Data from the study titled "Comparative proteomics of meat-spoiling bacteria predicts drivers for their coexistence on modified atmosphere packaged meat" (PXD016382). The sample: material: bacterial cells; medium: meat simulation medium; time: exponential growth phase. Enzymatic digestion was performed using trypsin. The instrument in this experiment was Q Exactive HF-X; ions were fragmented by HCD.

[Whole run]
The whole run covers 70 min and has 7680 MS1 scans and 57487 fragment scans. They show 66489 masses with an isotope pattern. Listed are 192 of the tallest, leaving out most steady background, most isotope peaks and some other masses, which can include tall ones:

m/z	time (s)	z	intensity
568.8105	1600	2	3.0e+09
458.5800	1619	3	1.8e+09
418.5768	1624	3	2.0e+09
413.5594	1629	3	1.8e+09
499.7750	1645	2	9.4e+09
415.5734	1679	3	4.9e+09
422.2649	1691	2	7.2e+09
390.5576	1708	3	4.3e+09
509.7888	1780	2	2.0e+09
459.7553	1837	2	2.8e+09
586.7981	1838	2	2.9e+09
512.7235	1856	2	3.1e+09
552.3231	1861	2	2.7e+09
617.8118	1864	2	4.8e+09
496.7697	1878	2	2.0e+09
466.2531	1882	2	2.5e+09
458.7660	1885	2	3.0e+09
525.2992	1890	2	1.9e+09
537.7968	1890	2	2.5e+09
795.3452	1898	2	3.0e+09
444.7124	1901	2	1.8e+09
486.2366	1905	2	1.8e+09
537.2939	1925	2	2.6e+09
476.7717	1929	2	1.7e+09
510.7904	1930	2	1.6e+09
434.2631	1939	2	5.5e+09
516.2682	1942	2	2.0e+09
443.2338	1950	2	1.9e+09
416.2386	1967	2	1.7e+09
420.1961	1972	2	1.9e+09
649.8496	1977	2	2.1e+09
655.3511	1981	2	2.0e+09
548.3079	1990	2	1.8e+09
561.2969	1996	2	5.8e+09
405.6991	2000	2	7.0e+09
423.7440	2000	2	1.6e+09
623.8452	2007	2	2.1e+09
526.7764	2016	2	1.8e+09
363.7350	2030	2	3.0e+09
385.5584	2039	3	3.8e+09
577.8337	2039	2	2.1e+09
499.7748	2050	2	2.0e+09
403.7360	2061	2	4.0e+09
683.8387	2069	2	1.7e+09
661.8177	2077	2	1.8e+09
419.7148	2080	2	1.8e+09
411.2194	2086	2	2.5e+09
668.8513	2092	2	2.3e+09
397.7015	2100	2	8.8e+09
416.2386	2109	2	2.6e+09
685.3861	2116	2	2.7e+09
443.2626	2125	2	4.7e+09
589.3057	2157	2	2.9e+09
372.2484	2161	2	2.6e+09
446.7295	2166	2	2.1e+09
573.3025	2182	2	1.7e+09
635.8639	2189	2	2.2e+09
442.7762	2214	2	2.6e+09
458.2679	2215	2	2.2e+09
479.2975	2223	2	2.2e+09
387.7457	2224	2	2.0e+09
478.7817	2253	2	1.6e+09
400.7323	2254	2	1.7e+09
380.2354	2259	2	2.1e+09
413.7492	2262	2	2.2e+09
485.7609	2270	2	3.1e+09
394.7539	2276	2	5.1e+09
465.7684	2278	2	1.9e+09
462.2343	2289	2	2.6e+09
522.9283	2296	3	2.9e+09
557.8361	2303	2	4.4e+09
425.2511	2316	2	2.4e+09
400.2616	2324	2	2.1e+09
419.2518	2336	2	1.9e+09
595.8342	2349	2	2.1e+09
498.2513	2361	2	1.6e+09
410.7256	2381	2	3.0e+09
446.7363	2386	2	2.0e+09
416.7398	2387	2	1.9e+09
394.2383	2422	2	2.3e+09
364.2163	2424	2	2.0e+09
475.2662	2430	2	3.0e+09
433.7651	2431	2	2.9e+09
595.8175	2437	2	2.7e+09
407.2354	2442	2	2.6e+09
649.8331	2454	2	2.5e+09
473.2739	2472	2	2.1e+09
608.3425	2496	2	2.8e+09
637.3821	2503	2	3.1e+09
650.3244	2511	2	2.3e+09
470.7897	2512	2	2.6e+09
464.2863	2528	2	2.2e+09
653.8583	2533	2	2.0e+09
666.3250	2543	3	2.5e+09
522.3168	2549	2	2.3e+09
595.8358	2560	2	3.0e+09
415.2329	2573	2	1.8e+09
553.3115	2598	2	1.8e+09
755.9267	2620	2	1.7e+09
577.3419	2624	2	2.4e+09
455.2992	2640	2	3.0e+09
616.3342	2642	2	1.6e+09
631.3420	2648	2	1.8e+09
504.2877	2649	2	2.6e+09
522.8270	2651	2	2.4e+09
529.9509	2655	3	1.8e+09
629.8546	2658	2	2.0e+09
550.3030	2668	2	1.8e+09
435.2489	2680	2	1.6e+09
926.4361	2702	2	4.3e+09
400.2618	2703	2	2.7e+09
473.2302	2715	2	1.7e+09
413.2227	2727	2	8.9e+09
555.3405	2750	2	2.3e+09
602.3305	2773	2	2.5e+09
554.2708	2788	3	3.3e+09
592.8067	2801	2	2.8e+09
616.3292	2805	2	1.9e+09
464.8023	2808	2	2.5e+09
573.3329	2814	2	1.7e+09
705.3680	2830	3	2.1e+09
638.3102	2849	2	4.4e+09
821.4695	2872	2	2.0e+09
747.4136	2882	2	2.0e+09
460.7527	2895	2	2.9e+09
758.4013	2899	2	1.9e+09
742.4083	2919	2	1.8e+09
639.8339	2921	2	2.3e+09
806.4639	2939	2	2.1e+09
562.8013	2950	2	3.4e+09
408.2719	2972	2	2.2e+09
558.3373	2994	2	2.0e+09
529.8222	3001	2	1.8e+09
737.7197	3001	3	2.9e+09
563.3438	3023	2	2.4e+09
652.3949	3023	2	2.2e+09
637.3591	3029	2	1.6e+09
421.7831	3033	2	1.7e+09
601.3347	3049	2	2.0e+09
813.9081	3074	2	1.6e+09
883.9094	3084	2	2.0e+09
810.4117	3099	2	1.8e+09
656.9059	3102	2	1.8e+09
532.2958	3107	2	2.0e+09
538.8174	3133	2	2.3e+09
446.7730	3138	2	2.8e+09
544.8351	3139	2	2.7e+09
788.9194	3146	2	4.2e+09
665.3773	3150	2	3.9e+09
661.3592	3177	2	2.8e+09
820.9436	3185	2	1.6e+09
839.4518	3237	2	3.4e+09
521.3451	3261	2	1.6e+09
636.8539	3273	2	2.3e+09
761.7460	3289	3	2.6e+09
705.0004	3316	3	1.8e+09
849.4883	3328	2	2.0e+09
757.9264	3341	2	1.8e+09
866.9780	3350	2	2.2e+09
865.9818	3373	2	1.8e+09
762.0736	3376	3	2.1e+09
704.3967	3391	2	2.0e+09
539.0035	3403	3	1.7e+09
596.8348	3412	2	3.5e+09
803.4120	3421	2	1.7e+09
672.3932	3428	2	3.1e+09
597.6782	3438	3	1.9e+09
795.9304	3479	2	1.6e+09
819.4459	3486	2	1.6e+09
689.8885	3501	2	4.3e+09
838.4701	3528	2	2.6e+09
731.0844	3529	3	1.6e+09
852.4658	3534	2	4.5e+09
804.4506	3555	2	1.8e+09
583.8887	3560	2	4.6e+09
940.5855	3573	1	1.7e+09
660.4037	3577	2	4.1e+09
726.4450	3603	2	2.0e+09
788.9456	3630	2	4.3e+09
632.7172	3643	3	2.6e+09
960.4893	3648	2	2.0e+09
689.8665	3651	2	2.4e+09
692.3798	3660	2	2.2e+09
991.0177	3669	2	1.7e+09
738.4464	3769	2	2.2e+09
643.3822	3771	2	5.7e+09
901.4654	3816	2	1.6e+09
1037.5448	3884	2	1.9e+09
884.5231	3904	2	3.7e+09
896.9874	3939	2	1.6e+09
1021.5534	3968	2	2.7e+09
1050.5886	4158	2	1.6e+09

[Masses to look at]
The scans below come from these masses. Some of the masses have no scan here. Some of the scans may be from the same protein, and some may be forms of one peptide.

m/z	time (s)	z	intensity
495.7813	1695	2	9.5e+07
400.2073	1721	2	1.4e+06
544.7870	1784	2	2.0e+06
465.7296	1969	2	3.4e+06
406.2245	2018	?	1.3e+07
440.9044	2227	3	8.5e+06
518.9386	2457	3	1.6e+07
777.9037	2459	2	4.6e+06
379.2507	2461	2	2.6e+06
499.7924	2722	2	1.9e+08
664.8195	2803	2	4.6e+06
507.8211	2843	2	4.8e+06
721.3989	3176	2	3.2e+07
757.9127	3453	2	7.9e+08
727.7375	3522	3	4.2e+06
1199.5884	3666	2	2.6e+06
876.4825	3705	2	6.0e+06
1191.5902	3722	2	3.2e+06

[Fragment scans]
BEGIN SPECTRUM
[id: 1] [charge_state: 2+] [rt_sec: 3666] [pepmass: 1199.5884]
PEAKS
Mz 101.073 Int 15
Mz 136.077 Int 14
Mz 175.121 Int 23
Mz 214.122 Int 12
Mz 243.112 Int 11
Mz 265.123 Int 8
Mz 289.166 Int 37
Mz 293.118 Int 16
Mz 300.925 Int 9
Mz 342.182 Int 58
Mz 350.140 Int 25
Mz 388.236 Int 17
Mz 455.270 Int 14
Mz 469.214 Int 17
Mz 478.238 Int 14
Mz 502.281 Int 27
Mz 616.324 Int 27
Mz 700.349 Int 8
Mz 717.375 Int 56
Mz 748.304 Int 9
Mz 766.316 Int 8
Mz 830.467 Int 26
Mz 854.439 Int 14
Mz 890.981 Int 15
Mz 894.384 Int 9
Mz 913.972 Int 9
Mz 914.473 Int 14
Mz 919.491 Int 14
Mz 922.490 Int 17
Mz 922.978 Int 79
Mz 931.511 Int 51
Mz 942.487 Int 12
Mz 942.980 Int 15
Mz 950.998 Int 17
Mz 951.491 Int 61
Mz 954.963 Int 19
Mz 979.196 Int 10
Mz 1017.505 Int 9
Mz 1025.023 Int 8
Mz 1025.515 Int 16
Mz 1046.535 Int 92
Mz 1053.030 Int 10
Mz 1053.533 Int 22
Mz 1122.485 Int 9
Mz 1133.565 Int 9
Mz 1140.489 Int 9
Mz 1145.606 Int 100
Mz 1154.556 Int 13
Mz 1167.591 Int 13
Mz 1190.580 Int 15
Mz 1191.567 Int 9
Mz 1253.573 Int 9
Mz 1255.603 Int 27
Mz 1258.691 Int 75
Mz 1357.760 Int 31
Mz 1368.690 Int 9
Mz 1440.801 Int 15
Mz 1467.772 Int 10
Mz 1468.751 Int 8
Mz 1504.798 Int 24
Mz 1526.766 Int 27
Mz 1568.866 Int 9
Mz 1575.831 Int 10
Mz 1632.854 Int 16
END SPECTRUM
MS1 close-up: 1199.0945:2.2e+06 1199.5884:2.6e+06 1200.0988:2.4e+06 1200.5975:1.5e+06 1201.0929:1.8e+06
Annotated peaks: {"136.077": "imm Y", "175.121": "y1", "214.122": "int(NV)", "265.123": "a2", "289.166": "y2", "293.118": "b2", "350.140": "b3", "388.236": "y3", "502.281": "y4", "616.324": "y5", "700.349": "y6-NH3", "717.375": "y6", "748.304": "b7-H2O", "766.316": "b7", "830.467": "y7", "890.981": "y17-CH4SO++", "894.384": "b9", "913.972": "y17-H2O++", "914.473": "y8-NH3", "919.491": "y18-CH4SO++", "922.978": "y17++", "931.511": "y8", "942.487": "y18-H2O++", "942.980": "y18-NH3++", "951.491": "y18++", "1025.023": "y19++", "1046.535": "y9", "1053.533": "y20++", "1140.489": "b11", "1145.606": "y10", "1167.591": "precursor-CH4SO++", "1190.580": "precursor-H2O++", "1253.573": "b12", "1258.691": "y11", "1357.760": "y12", "1440.801": "y13-CH4SO", "1504.798": "y13", "1568.866": "y15-CH4SO", "1575.831": "y14", "1632.854": "y15"}
Assignment: YEGFGPN[Deamidated]GAM[Oxidation]VIVDTLTNNVNR
Posterior probability: 95%
Alternatives: -
From: Probable transcriptional regulatory protein BTBSAS_20171 (BTBSAS_20171, A0A2X0RQ60)

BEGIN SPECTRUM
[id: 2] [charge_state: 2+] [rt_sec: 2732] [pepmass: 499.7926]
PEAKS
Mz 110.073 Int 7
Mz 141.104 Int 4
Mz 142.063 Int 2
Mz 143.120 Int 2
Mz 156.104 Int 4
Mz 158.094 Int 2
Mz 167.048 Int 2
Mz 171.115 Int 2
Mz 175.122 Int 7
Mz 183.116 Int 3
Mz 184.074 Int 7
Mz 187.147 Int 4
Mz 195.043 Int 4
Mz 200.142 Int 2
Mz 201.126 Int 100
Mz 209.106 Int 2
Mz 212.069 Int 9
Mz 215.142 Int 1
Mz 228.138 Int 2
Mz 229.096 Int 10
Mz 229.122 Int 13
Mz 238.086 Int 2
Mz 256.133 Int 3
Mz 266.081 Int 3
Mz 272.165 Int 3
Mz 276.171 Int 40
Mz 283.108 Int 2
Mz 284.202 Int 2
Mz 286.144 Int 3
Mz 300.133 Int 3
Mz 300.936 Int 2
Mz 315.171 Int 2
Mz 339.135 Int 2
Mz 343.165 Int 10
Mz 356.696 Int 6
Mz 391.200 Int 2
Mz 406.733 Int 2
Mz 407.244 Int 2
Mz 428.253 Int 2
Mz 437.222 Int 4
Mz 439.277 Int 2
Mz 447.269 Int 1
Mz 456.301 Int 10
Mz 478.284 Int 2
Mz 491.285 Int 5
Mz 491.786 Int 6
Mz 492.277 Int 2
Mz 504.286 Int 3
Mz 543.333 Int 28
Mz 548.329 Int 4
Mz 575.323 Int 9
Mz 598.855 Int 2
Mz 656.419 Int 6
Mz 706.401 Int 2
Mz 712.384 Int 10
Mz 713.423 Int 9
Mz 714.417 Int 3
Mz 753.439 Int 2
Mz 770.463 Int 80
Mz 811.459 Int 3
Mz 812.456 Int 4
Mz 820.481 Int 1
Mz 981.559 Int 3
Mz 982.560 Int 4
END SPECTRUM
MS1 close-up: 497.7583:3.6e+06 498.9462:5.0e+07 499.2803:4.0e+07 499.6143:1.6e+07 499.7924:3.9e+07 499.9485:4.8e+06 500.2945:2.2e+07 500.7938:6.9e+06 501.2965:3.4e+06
Annotated peaks: {"143.120": "int(IG-CO)", "158.094": "y1-NH3", "171.115": "int(IG)", "175.122": "y1", "201.126": "a2", "228.138": "int(IGG)", "229.122": "b2", "286.144": "b3", "315.171": "a4", "343.165": "b4", "439.277": "y4-NH3", "456.301": "y4", "543.333": "y5", "656.419": "y6", "753.439": "y8-NH3", "770.463": "y8"}
Assignment: DIGGISPLAR
Posterior probability: 99%
Alternatives: -
From: Coproporphyrin III ferrochelatase (hemH, A0A2X0R689)
Probably mixed in: NNATLGLVHAIDTR/3 at m/z 498.95, with b2 229.096, y2 276.171, b3 300.133, y3 391.200, y4 504.286, y5 575.323, y6 712.384, y7 811.459, y9 981.559

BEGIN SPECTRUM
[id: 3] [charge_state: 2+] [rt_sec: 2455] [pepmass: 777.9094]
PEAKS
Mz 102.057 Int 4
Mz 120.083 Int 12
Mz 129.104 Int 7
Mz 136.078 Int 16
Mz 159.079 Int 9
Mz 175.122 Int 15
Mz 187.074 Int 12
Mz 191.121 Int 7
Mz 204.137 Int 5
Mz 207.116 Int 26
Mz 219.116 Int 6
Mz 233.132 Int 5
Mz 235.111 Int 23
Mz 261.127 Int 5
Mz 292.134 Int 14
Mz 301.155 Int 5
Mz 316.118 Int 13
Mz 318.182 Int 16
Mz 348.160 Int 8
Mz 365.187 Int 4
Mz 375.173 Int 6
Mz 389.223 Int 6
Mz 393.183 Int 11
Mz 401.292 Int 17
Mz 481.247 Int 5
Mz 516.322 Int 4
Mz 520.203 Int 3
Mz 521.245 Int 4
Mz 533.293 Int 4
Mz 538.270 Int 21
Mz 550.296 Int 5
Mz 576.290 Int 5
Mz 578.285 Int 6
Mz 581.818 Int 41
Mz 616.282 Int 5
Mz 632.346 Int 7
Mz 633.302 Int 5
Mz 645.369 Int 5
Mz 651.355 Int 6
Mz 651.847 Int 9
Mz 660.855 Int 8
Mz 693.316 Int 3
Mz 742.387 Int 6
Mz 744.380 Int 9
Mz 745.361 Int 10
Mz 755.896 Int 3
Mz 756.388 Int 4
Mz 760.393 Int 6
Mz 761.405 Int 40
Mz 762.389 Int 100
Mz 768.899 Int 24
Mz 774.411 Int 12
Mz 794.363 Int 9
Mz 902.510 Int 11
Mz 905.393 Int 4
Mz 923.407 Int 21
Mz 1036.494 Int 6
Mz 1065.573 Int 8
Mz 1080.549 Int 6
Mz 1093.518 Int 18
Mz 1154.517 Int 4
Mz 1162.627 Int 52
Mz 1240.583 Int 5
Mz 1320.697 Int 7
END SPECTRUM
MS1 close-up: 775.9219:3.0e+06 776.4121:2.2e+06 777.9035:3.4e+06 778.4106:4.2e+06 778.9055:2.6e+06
Annotated peaks: {"102.057": "imm E", "136.078": "imm Y", "159.079": "int(GT)", "175.122": "y1", "207.116": "a2", "233.132": "int(PY-CO)", "235.111": "b2", "261.127": "int(PY)", "292.134": "b3", "365.187": "a4", "375.173": "b4-H2O", "389.223": "int(PYK)", "393.183": "b4", "401.292": "y3", "516.322": "y4", "533.293": "y8++", "581.818": "y9++", "632.346": "y10++", "645.369": "y5", "651.847": "y11-H2O++", "660.855": "y11++", "742.387": "y12++", "768.899": "precursor-H2O++", "774.411": "y6", "902.510": "y7", "1065.573": "y8", "1154.517": "b10", "1162.627": "y9", "1320.697": "y11"}
Assignment: AYGTPYKEEDILR
Posterior probability: 90%
Alternatives: -
From: Coproporphyrin III ferrochelatase (hemH, A0A2X0R689)

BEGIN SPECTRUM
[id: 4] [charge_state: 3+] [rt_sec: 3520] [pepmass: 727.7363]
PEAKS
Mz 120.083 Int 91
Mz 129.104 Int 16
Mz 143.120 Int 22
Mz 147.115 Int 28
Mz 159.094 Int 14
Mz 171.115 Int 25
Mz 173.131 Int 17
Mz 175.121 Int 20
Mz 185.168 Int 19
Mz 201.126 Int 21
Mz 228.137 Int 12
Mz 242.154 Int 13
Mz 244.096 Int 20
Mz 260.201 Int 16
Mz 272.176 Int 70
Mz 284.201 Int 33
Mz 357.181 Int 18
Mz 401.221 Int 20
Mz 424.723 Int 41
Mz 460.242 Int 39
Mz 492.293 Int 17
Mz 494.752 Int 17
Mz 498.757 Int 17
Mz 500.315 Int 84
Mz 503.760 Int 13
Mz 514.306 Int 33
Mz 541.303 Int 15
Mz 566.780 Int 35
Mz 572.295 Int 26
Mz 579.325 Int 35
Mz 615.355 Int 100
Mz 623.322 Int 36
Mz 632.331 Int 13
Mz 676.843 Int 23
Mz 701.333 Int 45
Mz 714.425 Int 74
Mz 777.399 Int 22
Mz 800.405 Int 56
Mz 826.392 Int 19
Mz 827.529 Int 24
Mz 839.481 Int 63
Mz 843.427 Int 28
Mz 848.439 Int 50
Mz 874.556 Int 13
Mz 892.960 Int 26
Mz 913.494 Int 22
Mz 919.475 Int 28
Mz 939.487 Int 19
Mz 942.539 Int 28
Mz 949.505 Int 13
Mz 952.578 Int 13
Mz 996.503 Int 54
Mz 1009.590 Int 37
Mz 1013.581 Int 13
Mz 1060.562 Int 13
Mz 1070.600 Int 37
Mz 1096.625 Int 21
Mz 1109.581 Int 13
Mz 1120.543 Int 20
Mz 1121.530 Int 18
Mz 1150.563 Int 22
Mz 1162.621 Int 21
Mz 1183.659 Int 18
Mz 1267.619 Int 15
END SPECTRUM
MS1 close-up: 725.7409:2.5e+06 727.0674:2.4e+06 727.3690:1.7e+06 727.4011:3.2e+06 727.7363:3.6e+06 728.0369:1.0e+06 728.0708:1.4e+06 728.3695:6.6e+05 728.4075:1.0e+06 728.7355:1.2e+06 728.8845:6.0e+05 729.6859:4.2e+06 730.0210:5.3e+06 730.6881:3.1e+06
Annotated peaks: {"143.120": "a2", "171.115": "b2", "175.121": "y1", "284.201": "b3", "843.427": "y14++", "892.960": "y15++", "949.505": "y16++", "1162.621": "y9"}
Assignment: IGLLVMAYGTPYKEEDILR
Posterior probability: 90%
Alternatives: -
From: Coproporphyrin III ferrochelatase (hemH, A0A2X0R689)
Probably mixed in: SELHPEINEAFIVEFYSR/3 at m/z 727.37, with y4 572.295, y5 701.333, y6 800.405, y7 913.494, y8 1060.562, b10 1120.543, b11 1267.619

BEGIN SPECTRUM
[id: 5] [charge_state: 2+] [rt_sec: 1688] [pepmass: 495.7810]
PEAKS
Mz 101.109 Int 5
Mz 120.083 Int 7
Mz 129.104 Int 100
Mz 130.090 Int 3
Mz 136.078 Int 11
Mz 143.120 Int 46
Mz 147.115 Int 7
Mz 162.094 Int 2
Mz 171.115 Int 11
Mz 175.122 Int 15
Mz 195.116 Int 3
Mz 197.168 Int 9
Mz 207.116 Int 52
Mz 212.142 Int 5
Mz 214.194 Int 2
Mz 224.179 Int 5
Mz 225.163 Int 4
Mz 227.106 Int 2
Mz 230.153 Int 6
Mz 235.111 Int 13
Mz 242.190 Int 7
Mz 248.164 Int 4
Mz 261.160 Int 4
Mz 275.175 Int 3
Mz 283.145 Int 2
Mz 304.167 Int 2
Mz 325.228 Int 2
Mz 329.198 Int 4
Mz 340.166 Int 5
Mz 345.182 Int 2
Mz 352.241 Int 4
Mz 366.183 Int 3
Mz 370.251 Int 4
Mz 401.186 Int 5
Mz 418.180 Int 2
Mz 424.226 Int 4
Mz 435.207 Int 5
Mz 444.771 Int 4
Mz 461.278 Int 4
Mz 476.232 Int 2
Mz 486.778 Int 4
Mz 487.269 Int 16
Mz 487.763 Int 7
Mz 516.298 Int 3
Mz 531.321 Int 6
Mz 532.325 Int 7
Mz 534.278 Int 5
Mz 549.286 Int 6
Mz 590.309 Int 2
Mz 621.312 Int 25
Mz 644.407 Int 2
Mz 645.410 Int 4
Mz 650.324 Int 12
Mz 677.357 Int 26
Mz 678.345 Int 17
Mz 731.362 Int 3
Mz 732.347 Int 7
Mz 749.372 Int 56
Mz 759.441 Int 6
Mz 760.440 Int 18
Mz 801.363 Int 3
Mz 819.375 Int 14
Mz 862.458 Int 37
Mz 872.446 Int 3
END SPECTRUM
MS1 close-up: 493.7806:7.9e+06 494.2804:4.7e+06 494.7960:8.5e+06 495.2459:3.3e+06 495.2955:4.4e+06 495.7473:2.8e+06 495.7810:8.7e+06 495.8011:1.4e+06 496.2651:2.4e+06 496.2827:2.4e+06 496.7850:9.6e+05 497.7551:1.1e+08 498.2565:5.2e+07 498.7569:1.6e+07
Annotated peaks: {"101.109": "a1", "175.122": "y1", "214.194": "a2", "224.179": "b2-H2O", "225.163": "b2-NH3", "242.190": "b2", "304.167": "y2", "352.241": "b3-H2O", "366.183": "y6-H2O++", "370.251": "b3", "418.180": "y3-NH3", "435.207": "y3", "486.778": "precursor-H2O++", "487.269": "precursor-NH3++", "534.278": "y4", "621.312": "y5", "731.362": "y6-H2O", "732.347": "y6-NH3", "749.372": "y6", "862.458": "y7"}
Assignment: KLQSVMER
Posterior probability: 99%
Alternatives: -
From: Probable transcriptional regulatory protein BTBSAS_20171 (BTBSAS_20171, A0A2X0RQ60)
Probably mixed in: TKDLPSVTK/2 at m/z 494.80, with y1 147.115, b2 230.153, y2 248.164, b3 345.182, y5 531.321, y6 644.407, y7 759.441

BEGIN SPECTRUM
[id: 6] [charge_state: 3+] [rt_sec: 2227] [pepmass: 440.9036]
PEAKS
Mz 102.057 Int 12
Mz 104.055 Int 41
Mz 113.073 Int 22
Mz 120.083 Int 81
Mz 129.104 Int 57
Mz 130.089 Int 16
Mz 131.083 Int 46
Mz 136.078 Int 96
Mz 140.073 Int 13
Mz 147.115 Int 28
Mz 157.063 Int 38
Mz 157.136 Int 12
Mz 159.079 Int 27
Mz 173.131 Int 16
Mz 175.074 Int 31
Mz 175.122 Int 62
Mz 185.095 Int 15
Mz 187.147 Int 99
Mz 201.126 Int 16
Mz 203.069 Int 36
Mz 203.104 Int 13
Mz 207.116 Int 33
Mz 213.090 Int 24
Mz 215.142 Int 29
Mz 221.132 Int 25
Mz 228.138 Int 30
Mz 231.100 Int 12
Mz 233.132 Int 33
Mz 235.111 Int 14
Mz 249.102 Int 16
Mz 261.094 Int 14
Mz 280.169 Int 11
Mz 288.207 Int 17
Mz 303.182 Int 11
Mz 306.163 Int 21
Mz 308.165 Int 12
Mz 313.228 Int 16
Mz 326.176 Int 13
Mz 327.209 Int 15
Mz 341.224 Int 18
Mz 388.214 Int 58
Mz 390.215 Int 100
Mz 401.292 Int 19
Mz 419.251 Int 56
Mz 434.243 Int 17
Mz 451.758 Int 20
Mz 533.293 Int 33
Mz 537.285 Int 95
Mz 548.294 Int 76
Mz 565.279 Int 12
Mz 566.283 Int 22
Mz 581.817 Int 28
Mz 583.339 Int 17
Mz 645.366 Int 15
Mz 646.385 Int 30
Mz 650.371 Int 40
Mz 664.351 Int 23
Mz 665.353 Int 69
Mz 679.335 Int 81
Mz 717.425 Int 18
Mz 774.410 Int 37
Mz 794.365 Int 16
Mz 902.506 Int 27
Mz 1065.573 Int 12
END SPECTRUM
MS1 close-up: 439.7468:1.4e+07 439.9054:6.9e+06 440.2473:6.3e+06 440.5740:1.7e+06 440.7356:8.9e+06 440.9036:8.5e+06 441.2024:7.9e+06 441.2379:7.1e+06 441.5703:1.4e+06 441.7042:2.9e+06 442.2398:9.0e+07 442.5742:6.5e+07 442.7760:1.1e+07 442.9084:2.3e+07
Against scan 3, the neutral mass is about 234.12 Da lighter. Recurring here: that scan's y1, y3, y5, y6, y7, y8, y8++ and y9++.
Annotated peaks: {"102.057": "imm E", "131.083": "a2", "136.078": "imm Y", "159.079": "b2", "175.122": "y1", "228.138": "a3", "288.207": "y2", "388.214": "y9+++", "401.292": "y3", "451.758": "y7++", "533.293": "y8++", "565.279": "b10-NH3++", "581.817": "y9++", "645.366": "y5", "774.410": "y6", "902.506": "y7", "1065.573": "y8"}
Assignment: GTPYKEEDILR
Posterior probability: 99%
Alternatives: -
From: Coproporphyrin III ferrochelatase (hemH, A0A2X0R689)

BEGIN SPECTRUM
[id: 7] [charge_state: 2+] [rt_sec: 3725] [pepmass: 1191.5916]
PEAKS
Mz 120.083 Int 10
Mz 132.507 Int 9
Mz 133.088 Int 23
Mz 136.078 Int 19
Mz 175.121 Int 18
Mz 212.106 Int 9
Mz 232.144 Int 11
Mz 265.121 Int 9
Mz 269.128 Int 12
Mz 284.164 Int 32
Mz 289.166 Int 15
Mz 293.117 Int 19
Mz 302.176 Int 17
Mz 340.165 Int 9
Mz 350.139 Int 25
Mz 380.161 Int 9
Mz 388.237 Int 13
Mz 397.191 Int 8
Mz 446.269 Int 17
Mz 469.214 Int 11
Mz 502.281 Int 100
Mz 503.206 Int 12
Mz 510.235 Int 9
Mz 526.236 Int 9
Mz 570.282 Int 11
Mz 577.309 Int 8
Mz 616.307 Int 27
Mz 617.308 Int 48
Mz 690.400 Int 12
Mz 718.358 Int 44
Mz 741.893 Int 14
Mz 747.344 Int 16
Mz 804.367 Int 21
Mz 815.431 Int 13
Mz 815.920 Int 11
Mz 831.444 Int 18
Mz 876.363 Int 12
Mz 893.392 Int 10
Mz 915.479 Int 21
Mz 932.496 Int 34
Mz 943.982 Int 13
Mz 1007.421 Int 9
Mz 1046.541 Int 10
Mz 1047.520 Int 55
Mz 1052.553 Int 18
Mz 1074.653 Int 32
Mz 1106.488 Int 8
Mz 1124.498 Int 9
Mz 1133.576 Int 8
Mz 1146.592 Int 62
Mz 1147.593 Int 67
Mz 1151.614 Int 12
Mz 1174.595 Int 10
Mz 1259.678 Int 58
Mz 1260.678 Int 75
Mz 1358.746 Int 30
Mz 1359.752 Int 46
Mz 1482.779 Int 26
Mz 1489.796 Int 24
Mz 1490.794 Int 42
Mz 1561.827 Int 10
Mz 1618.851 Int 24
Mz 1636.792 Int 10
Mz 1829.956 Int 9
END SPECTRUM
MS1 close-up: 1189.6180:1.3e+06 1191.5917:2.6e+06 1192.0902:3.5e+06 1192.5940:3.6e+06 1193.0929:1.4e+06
Against scan 1, this peptide measures about 15.99 Da lighter. Recurring here: that scan's b2, b3, y1, y2, y3 and y4.
Annotated peaks: {"120.083": "imm F", "136.078": "imm Y", "175.121": "y1", "212.106": "int(PN)", "265.121": "a2", "269.128": "int(GPN)", "289.166": "y2", "293.117": "b2", "340.165": "int(PNGA)", "350.139": "b3", "388.237": "y3", "502.281": "y4", "570.282": "int(PNGAMV)", "617.308": "y5", "718.358": "y6", "831.444": "y7", "876.363": "b9-NH3", "893.392": "b9", "932.496": "y8", "1047.520": "y9", "1146.592": "y10", "1147.593": "y10 isotope", "1259.678": "y11", "1260.678": "y11 isotope", "1358.746": "y12", "1359.752": "y12 isotope", "1489.796": "y13", "1490.794": "y13 isotope"}
Assignment: YEGFGPNGAMVIVDTLTN[Deamidated]NVNR
Posterior probability: 95%
Alternatives: -
From: Probable transcriptional regulatory protein BTBSAS_20171 (BTBSAS_20171, A0A2X0RQ60)

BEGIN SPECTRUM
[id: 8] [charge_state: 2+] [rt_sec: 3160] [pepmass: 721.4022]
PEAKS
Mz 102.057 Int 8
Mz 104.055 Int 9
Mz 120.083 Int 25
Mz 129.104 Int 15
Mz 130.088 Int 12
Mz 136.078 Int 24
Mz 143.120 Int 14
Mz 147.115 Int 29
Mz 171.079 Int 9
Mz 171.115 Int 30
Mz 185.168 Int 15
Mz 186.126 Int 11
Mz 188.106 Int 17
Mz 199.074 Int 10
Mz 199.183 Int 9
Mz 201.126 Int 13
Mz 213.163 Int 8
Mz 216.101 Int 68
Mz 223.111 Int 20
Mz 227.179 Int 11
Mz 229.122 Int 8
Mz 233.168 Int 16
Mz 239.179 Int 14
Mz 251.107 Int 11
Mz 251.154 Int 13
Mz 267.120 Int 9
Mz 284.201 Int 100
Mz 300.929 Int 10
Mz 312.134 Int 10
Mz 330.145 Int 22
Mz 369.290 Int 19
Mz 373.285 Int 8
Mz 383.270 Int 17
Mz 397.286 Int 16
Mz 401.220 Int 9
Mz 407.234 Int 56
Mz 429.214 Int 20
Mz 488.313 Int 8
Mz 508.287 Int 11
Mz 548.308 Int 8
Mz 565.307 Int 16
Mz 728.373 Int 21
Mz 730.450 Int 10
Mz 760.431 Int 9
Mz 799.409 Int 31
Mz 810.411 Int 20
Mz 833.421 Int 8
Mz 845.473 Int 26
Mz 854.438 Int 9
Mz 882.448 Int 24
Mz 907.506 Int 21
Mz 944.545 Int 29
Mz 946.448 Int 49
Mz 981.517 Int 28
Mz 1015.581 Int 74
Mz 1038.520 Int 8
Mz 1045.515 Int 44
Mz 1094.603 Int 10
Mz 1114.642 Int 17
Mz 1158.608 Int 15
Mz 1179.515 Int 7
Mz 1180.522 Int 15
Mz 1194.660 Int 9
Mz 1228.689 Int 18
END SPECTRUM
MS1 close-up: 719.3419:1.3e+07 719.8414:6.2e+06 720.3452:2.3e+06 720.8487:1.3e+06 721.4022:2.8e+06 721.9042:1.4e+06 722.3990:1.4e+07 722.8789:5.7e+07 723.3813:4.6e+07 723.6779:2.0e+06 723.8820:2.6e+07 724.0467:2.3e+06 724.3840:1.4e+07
Annotated peaks: {"104.055": "imm M", "129.104": "y1-H2O", "130.088": "y1-NH3", "136.078": "imm Y", "143.120": "a2", "147.115": "y1", "171.115": "b2", "284.201": "b3", "369.290": "a4", "383.270": "int(GLLV)", "397.286": "b4", "407.234": "y3", "508.287": "y4", "565.307": "y5", "728.373": "y6", "799.409": "y7", "882.448": "y8-CH4SO", "946.448": "y8", "981.517": "y9-CH4SO", "1045.515": "y9", "1094.603": "y10-CH4SO", "1158.608": "y10"}
Assignment: IGLLVM[Oxidation]AYGTPYK
Posterior probability: 99%
Alternatives: -
From: Coproporphyrin III ferrochelatase (hemH, A0A2X0R689)
Probably mixed in: NTNVAVDEIDLIK/2 at m/z 722.40, with b2 216.101, b3 330.145, y3 373.285, b4 429.214, y4 488.313, y6 730.450, y7 845.473, y8 944.545, y9 1015.581, y11 1228.689

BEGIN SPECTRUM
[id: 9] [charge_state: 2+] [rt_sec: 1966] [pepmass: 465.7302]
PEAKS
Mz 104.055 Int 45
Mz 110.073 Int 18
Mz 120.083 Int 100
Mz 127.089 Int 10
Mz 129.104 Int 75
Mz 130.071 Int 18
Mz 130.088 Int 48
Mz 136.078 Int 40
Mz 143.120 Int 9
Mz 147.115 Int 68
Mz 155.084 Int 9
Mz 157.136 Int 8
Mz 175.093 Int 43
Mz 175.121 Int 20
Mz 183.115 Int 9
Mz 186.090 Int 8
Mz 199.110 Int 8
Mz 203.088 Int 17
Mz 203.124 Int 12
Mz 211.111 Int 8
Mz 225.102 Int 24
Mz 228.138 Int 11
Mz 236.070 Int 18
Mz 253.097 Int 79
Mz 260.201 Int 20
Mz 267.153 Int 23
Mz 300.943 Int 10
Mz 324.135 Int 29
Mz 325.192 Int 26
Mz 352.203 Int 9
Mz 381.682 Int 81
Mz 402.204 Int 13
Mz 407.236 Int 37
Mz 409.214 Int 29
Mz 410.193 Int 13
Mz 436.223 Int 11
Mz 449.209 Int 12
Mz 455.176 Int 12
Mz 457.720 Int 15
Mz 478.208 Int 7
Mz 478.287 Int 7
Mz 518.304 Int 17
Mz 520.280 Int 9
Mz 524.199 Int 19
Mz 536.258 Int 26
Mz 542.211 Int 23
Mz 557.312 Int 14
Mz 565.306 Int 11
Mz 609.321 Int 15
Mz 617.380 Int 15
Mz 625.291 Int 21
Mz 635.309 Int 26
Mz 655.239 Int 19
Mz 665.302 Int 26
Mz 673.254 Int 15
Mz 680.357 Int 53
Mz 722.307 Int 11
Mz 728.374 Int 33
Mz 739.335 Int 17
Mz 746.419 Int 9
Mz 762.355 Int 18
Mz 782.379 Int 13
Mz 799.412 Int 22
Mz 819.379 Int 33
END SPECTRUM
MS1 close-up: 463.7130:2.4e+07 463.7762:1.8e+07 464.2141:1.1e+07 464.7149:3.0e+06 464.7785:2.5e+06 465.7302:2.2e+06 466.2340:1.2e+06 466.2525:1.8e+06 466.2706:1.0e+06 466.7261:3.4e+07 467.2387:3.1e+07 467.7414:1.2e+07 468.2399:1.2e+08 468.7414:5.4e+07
Relative to scan 8, this peptide measures about 511.34 Da lighter. Recurring here: scan 8's y1, y3, y5, y6 and y7.
Annotated peaks: {"104.055": "imm M", "129.104": "y1-H2O", "130.088": "y1-NH3", "136.078": "imm Y", "147.115": "y1", "175.093": "a2", "203.088": "b2", "407.236": "y3", "565.306": "y5", "728.374": "y6", "782.379": "y7-NH3", "799.412": "y7"}
Assignment: MAYGTPYK
Posterior probability: 99%
Alternatives: -
From: Coproporphyrin III ferrochelatase (hemH, A0A2X0R689)
Probably mixed in: DHAMSMLK/2 at m/z 466.73, with b2 253.097, y2 260.201, b3 324.135, b4 455.176, b5 542.211, y5 609.321, b6 673.254, y6 680.357

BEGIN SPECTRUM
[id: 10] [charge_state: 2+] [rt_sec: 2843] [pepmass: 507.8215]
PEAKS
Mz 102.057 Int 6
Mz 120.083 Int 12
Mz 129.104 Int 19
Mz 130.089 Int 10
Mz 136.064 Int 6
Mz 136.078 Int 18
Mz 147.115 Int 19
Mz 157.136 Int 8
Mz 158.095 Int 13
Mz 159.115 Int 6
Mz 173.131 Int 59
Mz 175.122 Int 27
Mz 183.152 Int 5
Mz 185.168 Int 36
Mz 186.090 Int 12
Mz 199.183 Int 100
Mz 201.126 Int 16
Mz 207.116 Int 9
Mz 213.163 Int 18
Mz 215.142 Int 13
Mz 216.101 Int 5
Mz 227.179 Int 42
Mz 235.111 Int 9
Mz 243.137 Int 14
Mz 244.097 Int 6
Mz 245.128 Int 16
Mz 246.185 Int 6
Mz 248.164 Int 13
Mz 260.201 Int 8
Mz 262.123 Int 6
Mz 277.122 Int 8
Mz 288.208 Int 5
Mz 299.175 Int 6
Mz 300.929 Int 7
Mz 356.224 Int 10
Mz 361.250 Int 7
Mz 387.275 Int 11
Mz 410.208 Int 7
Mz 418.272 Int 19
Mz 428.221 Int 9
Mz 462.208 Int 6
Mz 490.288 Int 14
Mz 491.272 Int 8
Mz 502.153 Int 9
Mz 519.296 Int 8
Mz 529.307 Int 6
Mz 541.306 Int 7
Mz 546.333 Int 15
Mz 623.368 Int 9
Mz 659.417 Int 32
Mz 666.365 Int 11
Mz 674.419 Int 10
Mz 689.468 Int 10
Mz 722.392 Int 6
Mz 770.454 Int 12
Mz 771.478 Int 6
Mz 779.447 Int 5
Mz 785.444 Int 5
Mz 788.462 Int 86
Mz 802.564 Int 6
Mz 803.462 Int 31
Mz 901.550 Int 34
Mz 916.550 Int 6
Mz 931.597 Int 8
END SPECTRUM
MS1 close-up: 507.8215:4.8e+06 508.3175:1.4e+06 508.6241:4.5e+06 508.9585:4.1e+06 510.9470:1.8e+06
Annotated peaks: {"102.057": "imm E", "129.104": "y1-H2O", "130.089": "y1-NH3", "147.115": "y1", "158.095": "int(QG-CO)", "186.090": "int(QG)", "199.183": "a2", "201.126": "y4-NH3++", "215.142": "int(IT)", "227.179": "b2", "243.137": "int(LE)", "248.164": "y2", "299.175": "int(LQG)", "356.224": "b3", "361.250": "y3", "418.272": "y4", "428.221": "int(ELQG)", "529.307": "y5-NH3", "546.333": "y5", "659.417": "y6", "770.454": "y7-H2O", "788.462": "y7", "901.550": "y8"}
Assignment: ILELQGITK
Posterior probability: 99%
Alternatives: -
From: Elongation factor 3 (CNY62_12545, A0A1D2LU15)

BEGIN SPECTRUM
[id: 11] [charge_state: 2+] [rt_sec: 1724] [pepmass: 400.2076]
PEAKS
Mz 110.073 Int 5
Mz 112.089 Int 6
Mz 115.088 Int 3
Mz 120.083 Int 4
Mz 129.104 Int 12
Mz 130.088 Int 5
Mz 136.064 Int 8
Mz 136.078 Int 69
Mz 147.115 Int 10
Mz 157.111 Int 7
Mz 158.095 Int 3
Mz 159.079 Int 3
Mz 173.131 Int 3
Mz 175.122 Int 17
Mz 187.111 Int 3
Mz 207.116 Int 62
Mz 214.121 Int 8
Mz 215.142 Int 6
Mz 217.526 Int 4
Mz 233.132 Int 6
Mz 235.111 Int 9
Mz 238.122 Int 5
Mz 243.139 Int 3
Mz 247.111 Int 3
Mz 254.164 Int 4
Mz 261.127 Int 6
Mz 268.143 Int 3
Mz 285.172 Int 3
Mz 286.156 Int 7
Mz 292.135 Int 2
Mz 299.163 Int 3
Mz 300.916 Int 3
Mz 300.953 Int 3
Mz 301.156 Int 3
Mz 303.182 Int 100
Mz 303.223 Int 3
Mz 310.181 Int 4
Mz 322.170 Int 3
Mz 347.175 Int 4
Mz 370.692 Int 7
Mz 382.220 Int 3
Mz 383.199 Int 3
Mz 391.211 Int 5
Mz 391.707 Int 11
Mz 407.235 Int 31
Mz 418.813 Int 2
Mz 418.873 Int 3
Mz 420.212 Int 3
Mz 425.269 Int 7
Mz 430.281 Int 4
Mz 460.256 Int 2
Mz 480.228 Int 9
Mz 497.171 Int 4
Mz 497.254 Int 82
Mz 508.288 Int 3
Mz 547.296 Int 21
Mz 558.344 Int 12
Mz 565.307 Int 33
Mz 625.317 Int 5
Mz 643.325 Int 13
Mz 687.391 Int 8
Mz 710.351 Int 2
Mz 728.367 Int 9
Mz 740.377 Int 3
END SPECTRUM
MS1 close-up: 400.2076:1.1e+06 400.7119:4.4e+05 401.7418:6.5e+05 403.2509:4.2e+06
Relative to scan 9, the neutral mass is about 131.05 Da lighter. Recurring here: scan 9's y1, y3, y5 and y6.
Annotated peaks: {"129.104": "y1-H2O", "130.088": "y1-NH3", "136.078": "imm Y", "147.115": "y1", "207.116": "a2", "235.111": "b2", "292.135": "b3", "310.181": "y2", "407.235": "y3", "508.288": "y4", "547.296": "y5-H2O", "565.307": "y5", "710.351": "y6-H2O", "728.367": "y6"}
Assignment: AYGTPYK
Posterior probability: 99%
Alternatives: -
From: Coproporphyrin III ferrochelatase (hemH, A0A2X0R689)

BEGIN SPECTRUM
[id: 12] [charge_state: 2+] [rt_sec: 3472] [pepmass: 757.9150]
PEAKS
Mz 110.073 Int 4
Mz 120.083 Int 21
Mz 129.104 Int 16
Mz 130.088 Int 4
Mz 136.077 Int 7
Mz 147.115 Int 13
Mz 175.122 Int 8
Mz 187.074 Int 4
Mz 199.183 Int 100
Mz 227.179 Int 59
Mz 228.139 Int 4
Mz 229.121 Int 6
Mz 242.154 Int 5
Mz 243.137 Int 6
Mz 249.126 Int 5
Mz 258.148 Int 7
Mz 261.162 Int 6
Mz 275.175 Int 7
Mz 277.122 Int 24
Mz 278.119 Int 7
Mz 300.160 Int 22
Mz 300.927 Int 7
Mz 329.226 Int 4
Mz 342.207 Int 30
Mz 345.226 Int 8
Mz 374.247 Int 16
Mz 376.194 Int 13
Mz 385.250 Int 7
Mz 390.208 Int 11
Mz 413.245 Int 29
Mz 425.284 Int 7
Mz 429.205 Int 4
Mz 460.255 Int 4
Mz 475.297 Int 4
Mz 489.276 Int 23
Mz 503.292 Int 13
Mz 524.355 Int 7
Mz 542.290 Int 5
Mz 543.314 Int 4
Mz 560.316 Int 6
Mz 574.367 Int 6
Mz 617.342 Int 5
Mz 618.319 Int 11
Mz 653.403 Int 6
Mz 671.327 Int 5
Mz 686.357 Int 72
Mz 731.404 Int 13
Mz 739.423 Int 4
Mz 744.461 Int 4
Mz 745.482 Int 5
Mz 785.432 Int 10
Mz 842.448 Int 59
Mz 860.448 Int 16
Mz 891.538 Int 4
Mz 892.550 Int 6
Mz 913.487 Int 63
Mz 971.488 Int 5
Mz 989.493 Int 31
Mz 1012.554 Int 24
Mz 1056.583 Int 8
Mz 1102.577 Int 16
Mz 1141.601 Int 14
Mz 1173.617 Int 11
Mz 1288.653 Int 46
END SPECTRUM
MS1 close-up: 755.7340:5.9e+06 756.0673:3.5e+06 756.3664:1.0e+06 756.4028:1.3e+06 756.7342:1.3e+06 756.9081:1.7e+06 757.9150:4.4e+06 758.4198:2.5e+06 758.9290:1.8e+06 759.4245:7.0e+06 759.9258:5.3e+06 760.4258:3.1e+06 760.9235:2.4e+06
Annotated peaks: {"129.104": "y1-H2O", "130.088": "y1-NH3", "147.115": "y1", "199.183": "a2", "227.179": "b2", "258.148": "y2-NH3", "275.175": "y2", "300.160": "int(IDA)", "342.207": "b3", "374.247": "y3", "385.250": "a4", "413.245": "b4", "429.205": "int(DALE)", "489.276": "y4", "618.319": "y5", "731.404": "y6", "860.448": "y7", "971.488": "y8-H2O", "989.493": "y8", "1102.577": "y9", "1173.617": "y10", "1288.653": "y11"}
Assignment: LIDALEELEDVQK
Posterior probability: 99%
Alternatives: -
From: Probable transcriptional regulatory protein BTBSAS_20171 (BTBSAS_20171, A0A2X0RQ60)
Probably mixed in: ILFEVAGVPEDVAR/2 at m/z 757.92, with y1 175.122, y4 460.255, b4 503.292, y6 686.357, y7 785.432, y8 842.448, y9 913.487, y10 1012.554, y11 1141.601

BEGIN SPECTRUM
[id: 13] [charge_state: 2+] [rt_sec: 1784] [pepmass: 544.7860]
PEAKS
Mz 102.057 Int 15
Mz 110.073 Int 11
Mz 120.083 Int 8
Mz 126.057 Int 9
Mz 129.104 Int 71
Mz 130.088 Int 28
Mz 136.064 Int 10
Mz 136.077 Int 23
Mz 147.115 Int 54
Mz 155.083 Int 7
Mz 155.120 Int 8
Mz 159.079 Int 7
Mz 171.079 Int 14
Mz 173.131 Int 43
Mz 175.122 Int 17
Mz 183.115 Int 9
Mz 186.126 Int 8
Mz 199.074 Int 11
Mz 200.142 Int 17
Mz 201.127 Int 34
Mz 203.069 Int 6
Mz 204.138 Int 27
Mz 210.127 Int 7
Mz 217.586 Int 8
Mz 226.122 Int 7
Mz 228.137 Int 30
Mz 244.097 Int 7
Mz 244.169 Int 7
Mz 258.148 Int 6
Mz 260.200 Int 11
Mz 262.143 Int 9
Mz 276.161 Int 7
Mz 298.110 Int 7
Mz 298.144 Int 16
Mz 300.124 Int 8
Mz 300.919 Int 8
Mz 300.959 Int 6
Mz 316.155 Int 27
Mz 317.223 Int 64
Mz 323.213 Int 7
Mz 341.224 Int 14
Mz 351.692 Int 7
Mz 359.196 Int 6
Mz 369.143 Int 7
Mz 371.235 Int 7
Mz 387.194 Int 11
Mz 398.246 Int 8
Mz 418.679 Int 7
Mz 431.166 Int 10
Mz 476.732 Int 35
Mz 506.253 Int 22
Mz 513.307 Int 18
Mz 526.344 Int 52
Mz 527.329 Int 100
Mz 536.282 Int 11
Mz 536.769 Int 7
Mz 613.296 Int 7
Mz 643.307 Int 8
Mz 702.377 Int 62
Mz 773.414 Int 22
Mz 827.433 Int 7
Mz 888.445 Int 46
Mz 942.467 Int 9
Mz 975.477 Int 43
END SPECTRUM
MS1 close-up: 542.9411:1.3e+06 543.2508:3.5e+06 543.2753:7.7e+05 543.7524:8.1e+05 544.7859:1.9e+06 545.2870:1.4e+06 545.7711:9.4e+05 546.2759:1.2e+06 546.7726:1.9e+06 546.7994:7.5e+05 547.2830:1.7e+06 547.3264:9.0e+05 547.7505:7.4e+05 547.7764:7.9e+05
Annotated peaks: {"102.057": "imm E", "129.104": "y1-H2O", "130.088": "y1-NH3", "147.115": "y1", "173.131": "a2", "183.115": "b2-H2O", "201.127": "b2", "258.148": "int(SVA)", "262.143": "y2", "316.155": "y3-NH3", "371.235": "b4", "387.194": "int(SVAE)", "536.282": "precursor-NH3++", "827.433": "b8", "888.445": "y8", "942.467": "b9", "975.477": "y9"}
Assignment: LSVAEQQADK
Posterior probability: 35%
Alternatives: -
From: Uncharacterized protein (KIJ12_02155, A0A9Q3SW85, Leuconostoc gasicomitatum), if the peptide is right

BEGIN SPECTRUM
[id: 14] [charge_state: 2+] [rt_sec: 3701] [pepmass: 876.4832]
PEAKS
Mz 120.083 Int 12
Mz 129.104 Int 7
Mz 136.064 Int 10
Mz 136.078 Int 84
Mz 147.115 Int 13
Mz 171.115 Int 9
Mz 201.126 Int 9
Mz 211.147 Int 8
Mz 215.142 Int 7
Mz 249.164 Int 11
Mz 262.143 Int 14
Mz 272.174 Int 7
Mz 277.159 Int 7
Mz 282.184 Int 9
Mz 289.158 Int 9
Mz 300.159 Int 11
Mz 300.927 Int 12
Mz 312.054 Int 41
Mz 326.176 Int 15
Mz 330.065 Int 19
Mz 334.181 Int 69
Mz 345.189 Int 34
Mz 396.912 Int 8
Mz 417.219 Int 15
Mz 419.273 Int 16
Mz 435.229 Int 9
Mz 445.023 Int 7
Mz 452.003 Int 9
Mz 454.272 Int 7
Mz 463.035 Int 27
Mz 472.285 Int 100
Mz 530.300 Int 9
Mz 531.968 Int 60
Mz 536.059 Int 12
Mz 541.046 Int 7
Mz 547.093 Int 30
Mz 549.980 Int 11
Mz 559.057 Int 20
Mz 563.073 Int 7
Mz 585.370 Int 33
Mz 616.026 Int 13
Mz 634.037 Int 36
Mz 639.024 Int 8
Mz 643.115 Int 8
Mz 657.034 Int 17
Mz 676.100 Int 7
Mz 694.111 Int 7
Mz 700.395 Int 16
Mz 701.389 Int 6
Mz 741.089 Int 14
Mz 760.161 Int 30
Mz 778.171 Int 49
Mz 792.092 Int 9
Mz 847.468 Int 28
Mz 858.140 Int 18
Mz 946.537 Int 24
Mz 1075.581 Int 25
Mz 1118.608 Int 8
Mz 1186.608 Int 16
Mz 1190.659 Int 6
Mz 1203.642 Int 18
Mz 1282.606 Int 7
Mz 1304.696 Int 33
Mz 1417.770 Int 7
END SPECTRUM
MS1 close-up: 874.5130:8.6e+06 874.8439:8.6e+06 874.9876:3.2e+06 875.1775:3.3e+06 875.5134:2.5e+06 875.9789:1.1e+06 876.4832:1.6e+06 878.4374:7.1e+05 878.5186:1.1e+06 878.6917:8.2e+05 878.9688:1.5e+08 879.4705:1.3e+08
Annotated peaks: {"120.083": "imm F", "129.104": "y1-H2O", "136.078": "imm Y", "147.115": "y1", "171.115": "b2", "211.147": "int(LP)", "215.142": "int(LT)", "249.164": "int(YL-CO)", "262.143": "y2", "277.159": "int(YL)", "326.176": "int(DLP)", "334.181": "b3", "435.229": "int(GYLT)", "454.272": "y4-H2O", "472.285": "y4", "530.300": "b5-H2O", "585.370": "y5", "700.395": "y6", "847.468": "y7", "946.537": "y8", "1075.581": "y9", "1186.608": "y10-NH3", "1203.642": "y10", "1304.696": "y11", "1417.770": "y12"}
Assignment: IGYLTQEVFDLPLDK isolated at M+1
Posterior probability: 99%
Alternatives: -
From: Elongation factor 3 (CNY62_12545, A0A1D2LU15)

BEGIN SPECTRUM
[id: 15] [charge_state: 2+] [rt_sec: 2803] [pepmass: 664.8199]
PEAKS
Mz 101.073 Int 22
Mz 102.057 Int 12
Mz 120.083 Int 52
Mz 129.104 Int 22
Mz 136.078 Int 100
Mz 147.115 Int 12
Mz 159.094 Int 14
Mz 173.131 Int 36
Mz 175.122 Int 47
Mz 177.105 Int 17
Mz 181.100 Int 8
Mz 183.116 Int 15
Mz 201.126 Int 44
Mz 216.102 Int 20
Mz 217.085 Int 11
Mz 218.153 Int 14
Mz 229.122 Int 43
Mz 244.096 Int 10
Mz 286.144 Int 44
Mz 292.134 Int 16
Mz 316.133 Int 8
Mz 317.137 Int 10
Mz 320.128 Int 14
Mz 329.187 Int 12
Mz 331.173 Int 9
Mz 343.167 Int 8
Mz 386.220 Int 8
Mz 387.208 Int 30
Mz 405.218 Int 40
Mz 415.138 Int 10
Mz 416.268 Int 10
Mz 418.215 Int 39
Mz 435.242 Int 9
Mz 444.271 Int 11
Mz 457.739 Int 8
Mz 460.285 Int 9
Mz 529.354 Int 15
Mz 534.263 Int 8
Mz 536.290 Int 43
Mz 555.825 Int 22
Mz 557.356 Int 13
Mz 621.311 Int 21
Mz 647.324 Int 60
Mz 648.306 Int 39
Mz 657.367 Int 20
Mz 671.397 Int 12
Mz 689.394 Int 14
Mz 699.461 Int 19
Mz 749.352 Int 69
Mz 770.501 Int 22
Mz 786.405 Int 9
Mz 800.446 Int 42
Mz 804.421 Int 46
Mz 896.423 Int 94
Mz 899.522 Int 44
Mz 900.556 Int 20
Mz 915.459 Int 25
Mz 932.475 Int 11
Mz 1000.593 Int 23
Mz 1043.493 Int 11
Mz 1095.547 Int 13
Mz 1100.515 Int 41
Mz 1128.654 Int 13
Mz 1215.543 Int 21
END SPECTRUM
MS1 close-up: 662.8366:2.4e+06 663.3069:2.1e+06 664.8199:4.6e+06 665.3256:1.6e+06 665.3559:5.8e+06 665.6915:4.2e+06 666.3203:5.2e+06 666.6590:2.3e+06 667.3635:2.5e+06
Annotated peaks: {"102.057": "imm E", "120.083": "imm F", "175.122": "y1", "201.126": "a2", "229.122": "b2", "286.144": "b3", "320.128": "int(DGF)", "387.208": "y3-H2O", "405.218": "y3", "534.263": "y4", "648.306": "y5", "749.352": "y6", "896.423": "y7", "1043.493": "y8", "1100.515": "y9", "1215.543": "y10"}
Assignment: LDGFFTNETER
Posterior probability: 99%
Alternatives: -
From: GP-PDE domain-containing protein (CNY62_10910, A0A291C0D9)

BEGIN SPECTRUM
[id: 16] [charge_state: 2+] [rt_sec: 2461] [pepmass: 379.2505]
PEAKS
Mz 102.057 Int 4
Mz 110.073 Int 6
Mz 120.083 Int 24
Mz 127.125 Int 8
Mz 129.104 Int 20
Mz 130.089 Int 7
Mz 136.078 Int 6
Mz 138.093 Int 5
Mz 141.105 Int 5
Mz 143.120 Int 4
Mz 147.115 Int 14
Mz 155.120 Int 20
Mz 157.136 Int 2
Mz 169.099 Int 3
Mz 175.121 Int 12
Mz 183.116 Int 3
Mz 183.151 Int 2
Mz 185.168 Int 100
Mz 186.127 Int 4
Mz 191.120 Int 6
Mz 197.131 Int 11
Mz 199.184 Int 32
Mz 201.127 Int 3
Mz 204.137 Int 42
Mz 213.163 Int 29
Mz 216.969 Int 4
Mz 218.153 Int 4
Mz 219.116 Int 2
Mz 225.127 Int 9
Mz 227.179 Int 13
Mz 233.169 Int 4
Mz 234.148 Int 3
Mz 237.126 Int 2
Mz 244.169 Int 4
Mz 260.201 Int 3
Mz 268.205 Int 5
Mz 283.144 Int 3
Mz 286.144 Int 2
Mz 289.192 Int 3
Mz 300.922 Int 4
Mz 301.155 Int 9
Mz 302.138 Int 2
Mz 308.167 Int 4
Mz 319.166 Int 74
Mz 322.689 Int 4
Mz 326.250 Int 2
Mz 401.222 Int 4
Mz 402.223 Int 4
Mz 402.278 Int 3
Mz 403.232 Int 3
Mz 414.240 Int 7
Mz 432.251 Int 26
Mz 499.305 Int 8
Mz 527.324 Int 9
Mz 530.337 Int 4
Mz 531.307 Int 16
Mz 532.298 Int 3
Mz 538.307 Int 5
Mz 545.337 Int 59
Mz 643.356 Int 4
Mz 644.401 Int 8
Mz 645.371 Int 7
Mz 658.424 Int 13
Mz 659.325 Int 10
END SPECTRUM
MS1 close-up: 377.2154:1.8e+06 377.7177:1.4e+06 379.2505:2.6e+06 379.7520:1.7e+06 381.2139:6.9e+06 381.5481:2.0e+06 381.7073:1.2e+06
Annotated peaks: {"129.104": "y1-H2O", "130.089": "y1-NH3", "147.115": "y1", "185.168": "a2", "186.127": "y2-H2O", "199.184": "int(II-CO)", "204.137": "y2", "213.163": "b2", "227.179": "int(II)", "286.144": "int(IDG)", "301.155": "y3-H2O", "302.138": "y3-NH3", "319.166": "y3", "326.250": "b3", "414.240": "y4-H2O", "432.251": "y4", "527.324": "y5-H2O", "545.337": "y5", "644.401": "y6"}
Assignment: IVIIDGK
Posterior probability: 95%
Alternatives: -
From: Cardiolipin synthase (cls, A0AAW8R9I4, Carnobacterium divergens)

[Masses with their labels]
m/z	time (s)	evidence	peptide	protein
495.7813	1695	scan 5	KLQSVMER	Probable transcriptional regulatory protein BTBSAS_20171 (A0A2X0RQ60)
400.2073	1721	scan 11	AYGTPYK	hemH
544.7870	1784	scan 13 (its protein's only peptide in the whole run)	LSVAEQQADK (only a guess)	Uncharacterized protein (A0A9Q3SW85), if the peptide is right (rests on one peptide)
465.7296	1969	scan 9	MAYGTPYK	hemH
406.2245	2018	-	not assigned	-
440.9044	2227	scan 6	GTPYKEEDILR	hemH
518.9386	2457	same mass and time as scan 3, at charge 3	AYGTPYKEEDILR	hemH
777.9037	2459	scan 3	AYGTPYKEEDILR	hemH
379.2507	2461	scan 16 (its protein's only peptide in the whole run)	IVIIDGK	cls (rests on one peptide)
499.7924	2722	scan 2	DIGGISPLAR	hemH
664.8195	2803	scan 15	LDGFFTNETER	GP-PDE domain-containing protein (A0A291C0D9)
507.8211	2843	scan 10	ILELQGITK	Elongation factor 3 (A0A1D2LU15)
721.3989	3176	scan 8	IGLLVM[Oxidation]AYGTPYK	hemH
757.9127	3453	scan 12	LIDALEELEDVQK	Probable transcriptional regulatory protein BTBSAS_20171 (A0A2X0RQ60)
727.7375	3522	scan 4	IGLLVMAYGTPYKEEDILR	hemH
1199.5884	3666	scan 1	YEGFGPN[Deamidated]GAM[Oxidation]VIVDTLTNNVNR	Probable transcriptional regulatory protein BTBSAS_20171 (A0A2X0RQ60)
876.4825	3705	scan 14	IGYLTQEVFDLPLDK isolated at M+1	Elongation factor 3 (A0A1D2LU15)
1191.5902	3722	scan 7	YEGFGPNGAMVIVDTLTN[Deamidated]NVNR	Probable transcriptional regulatory protein BTBSAS_20171 (A0A2X0RQ60)

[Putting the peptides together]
- Scans 1, 5, 7 and 12: 3 peptides of Probable transcriptional regulatory protein BTBSAS_20171 (BTBSAS_20171, A0A2X0RQ60). These scans cover residues 46-53, 84-105 and 218-230 of its 239 residues.
- Scans 2, 3, 4, 6, 8, 9 and 11: 7 peptides of Coproporphyrin III ferrochelatase (hemH, A0A2X0R689). These scans cover residues 4-22 and 47-56 of its 310 residues.
- Scans 10 and 14: 2 peptides of Elongation factor 3 (CNY62_12545, A0A1D2LU15). These scans cover residues 294-302 and 358-372 of its 543 residues.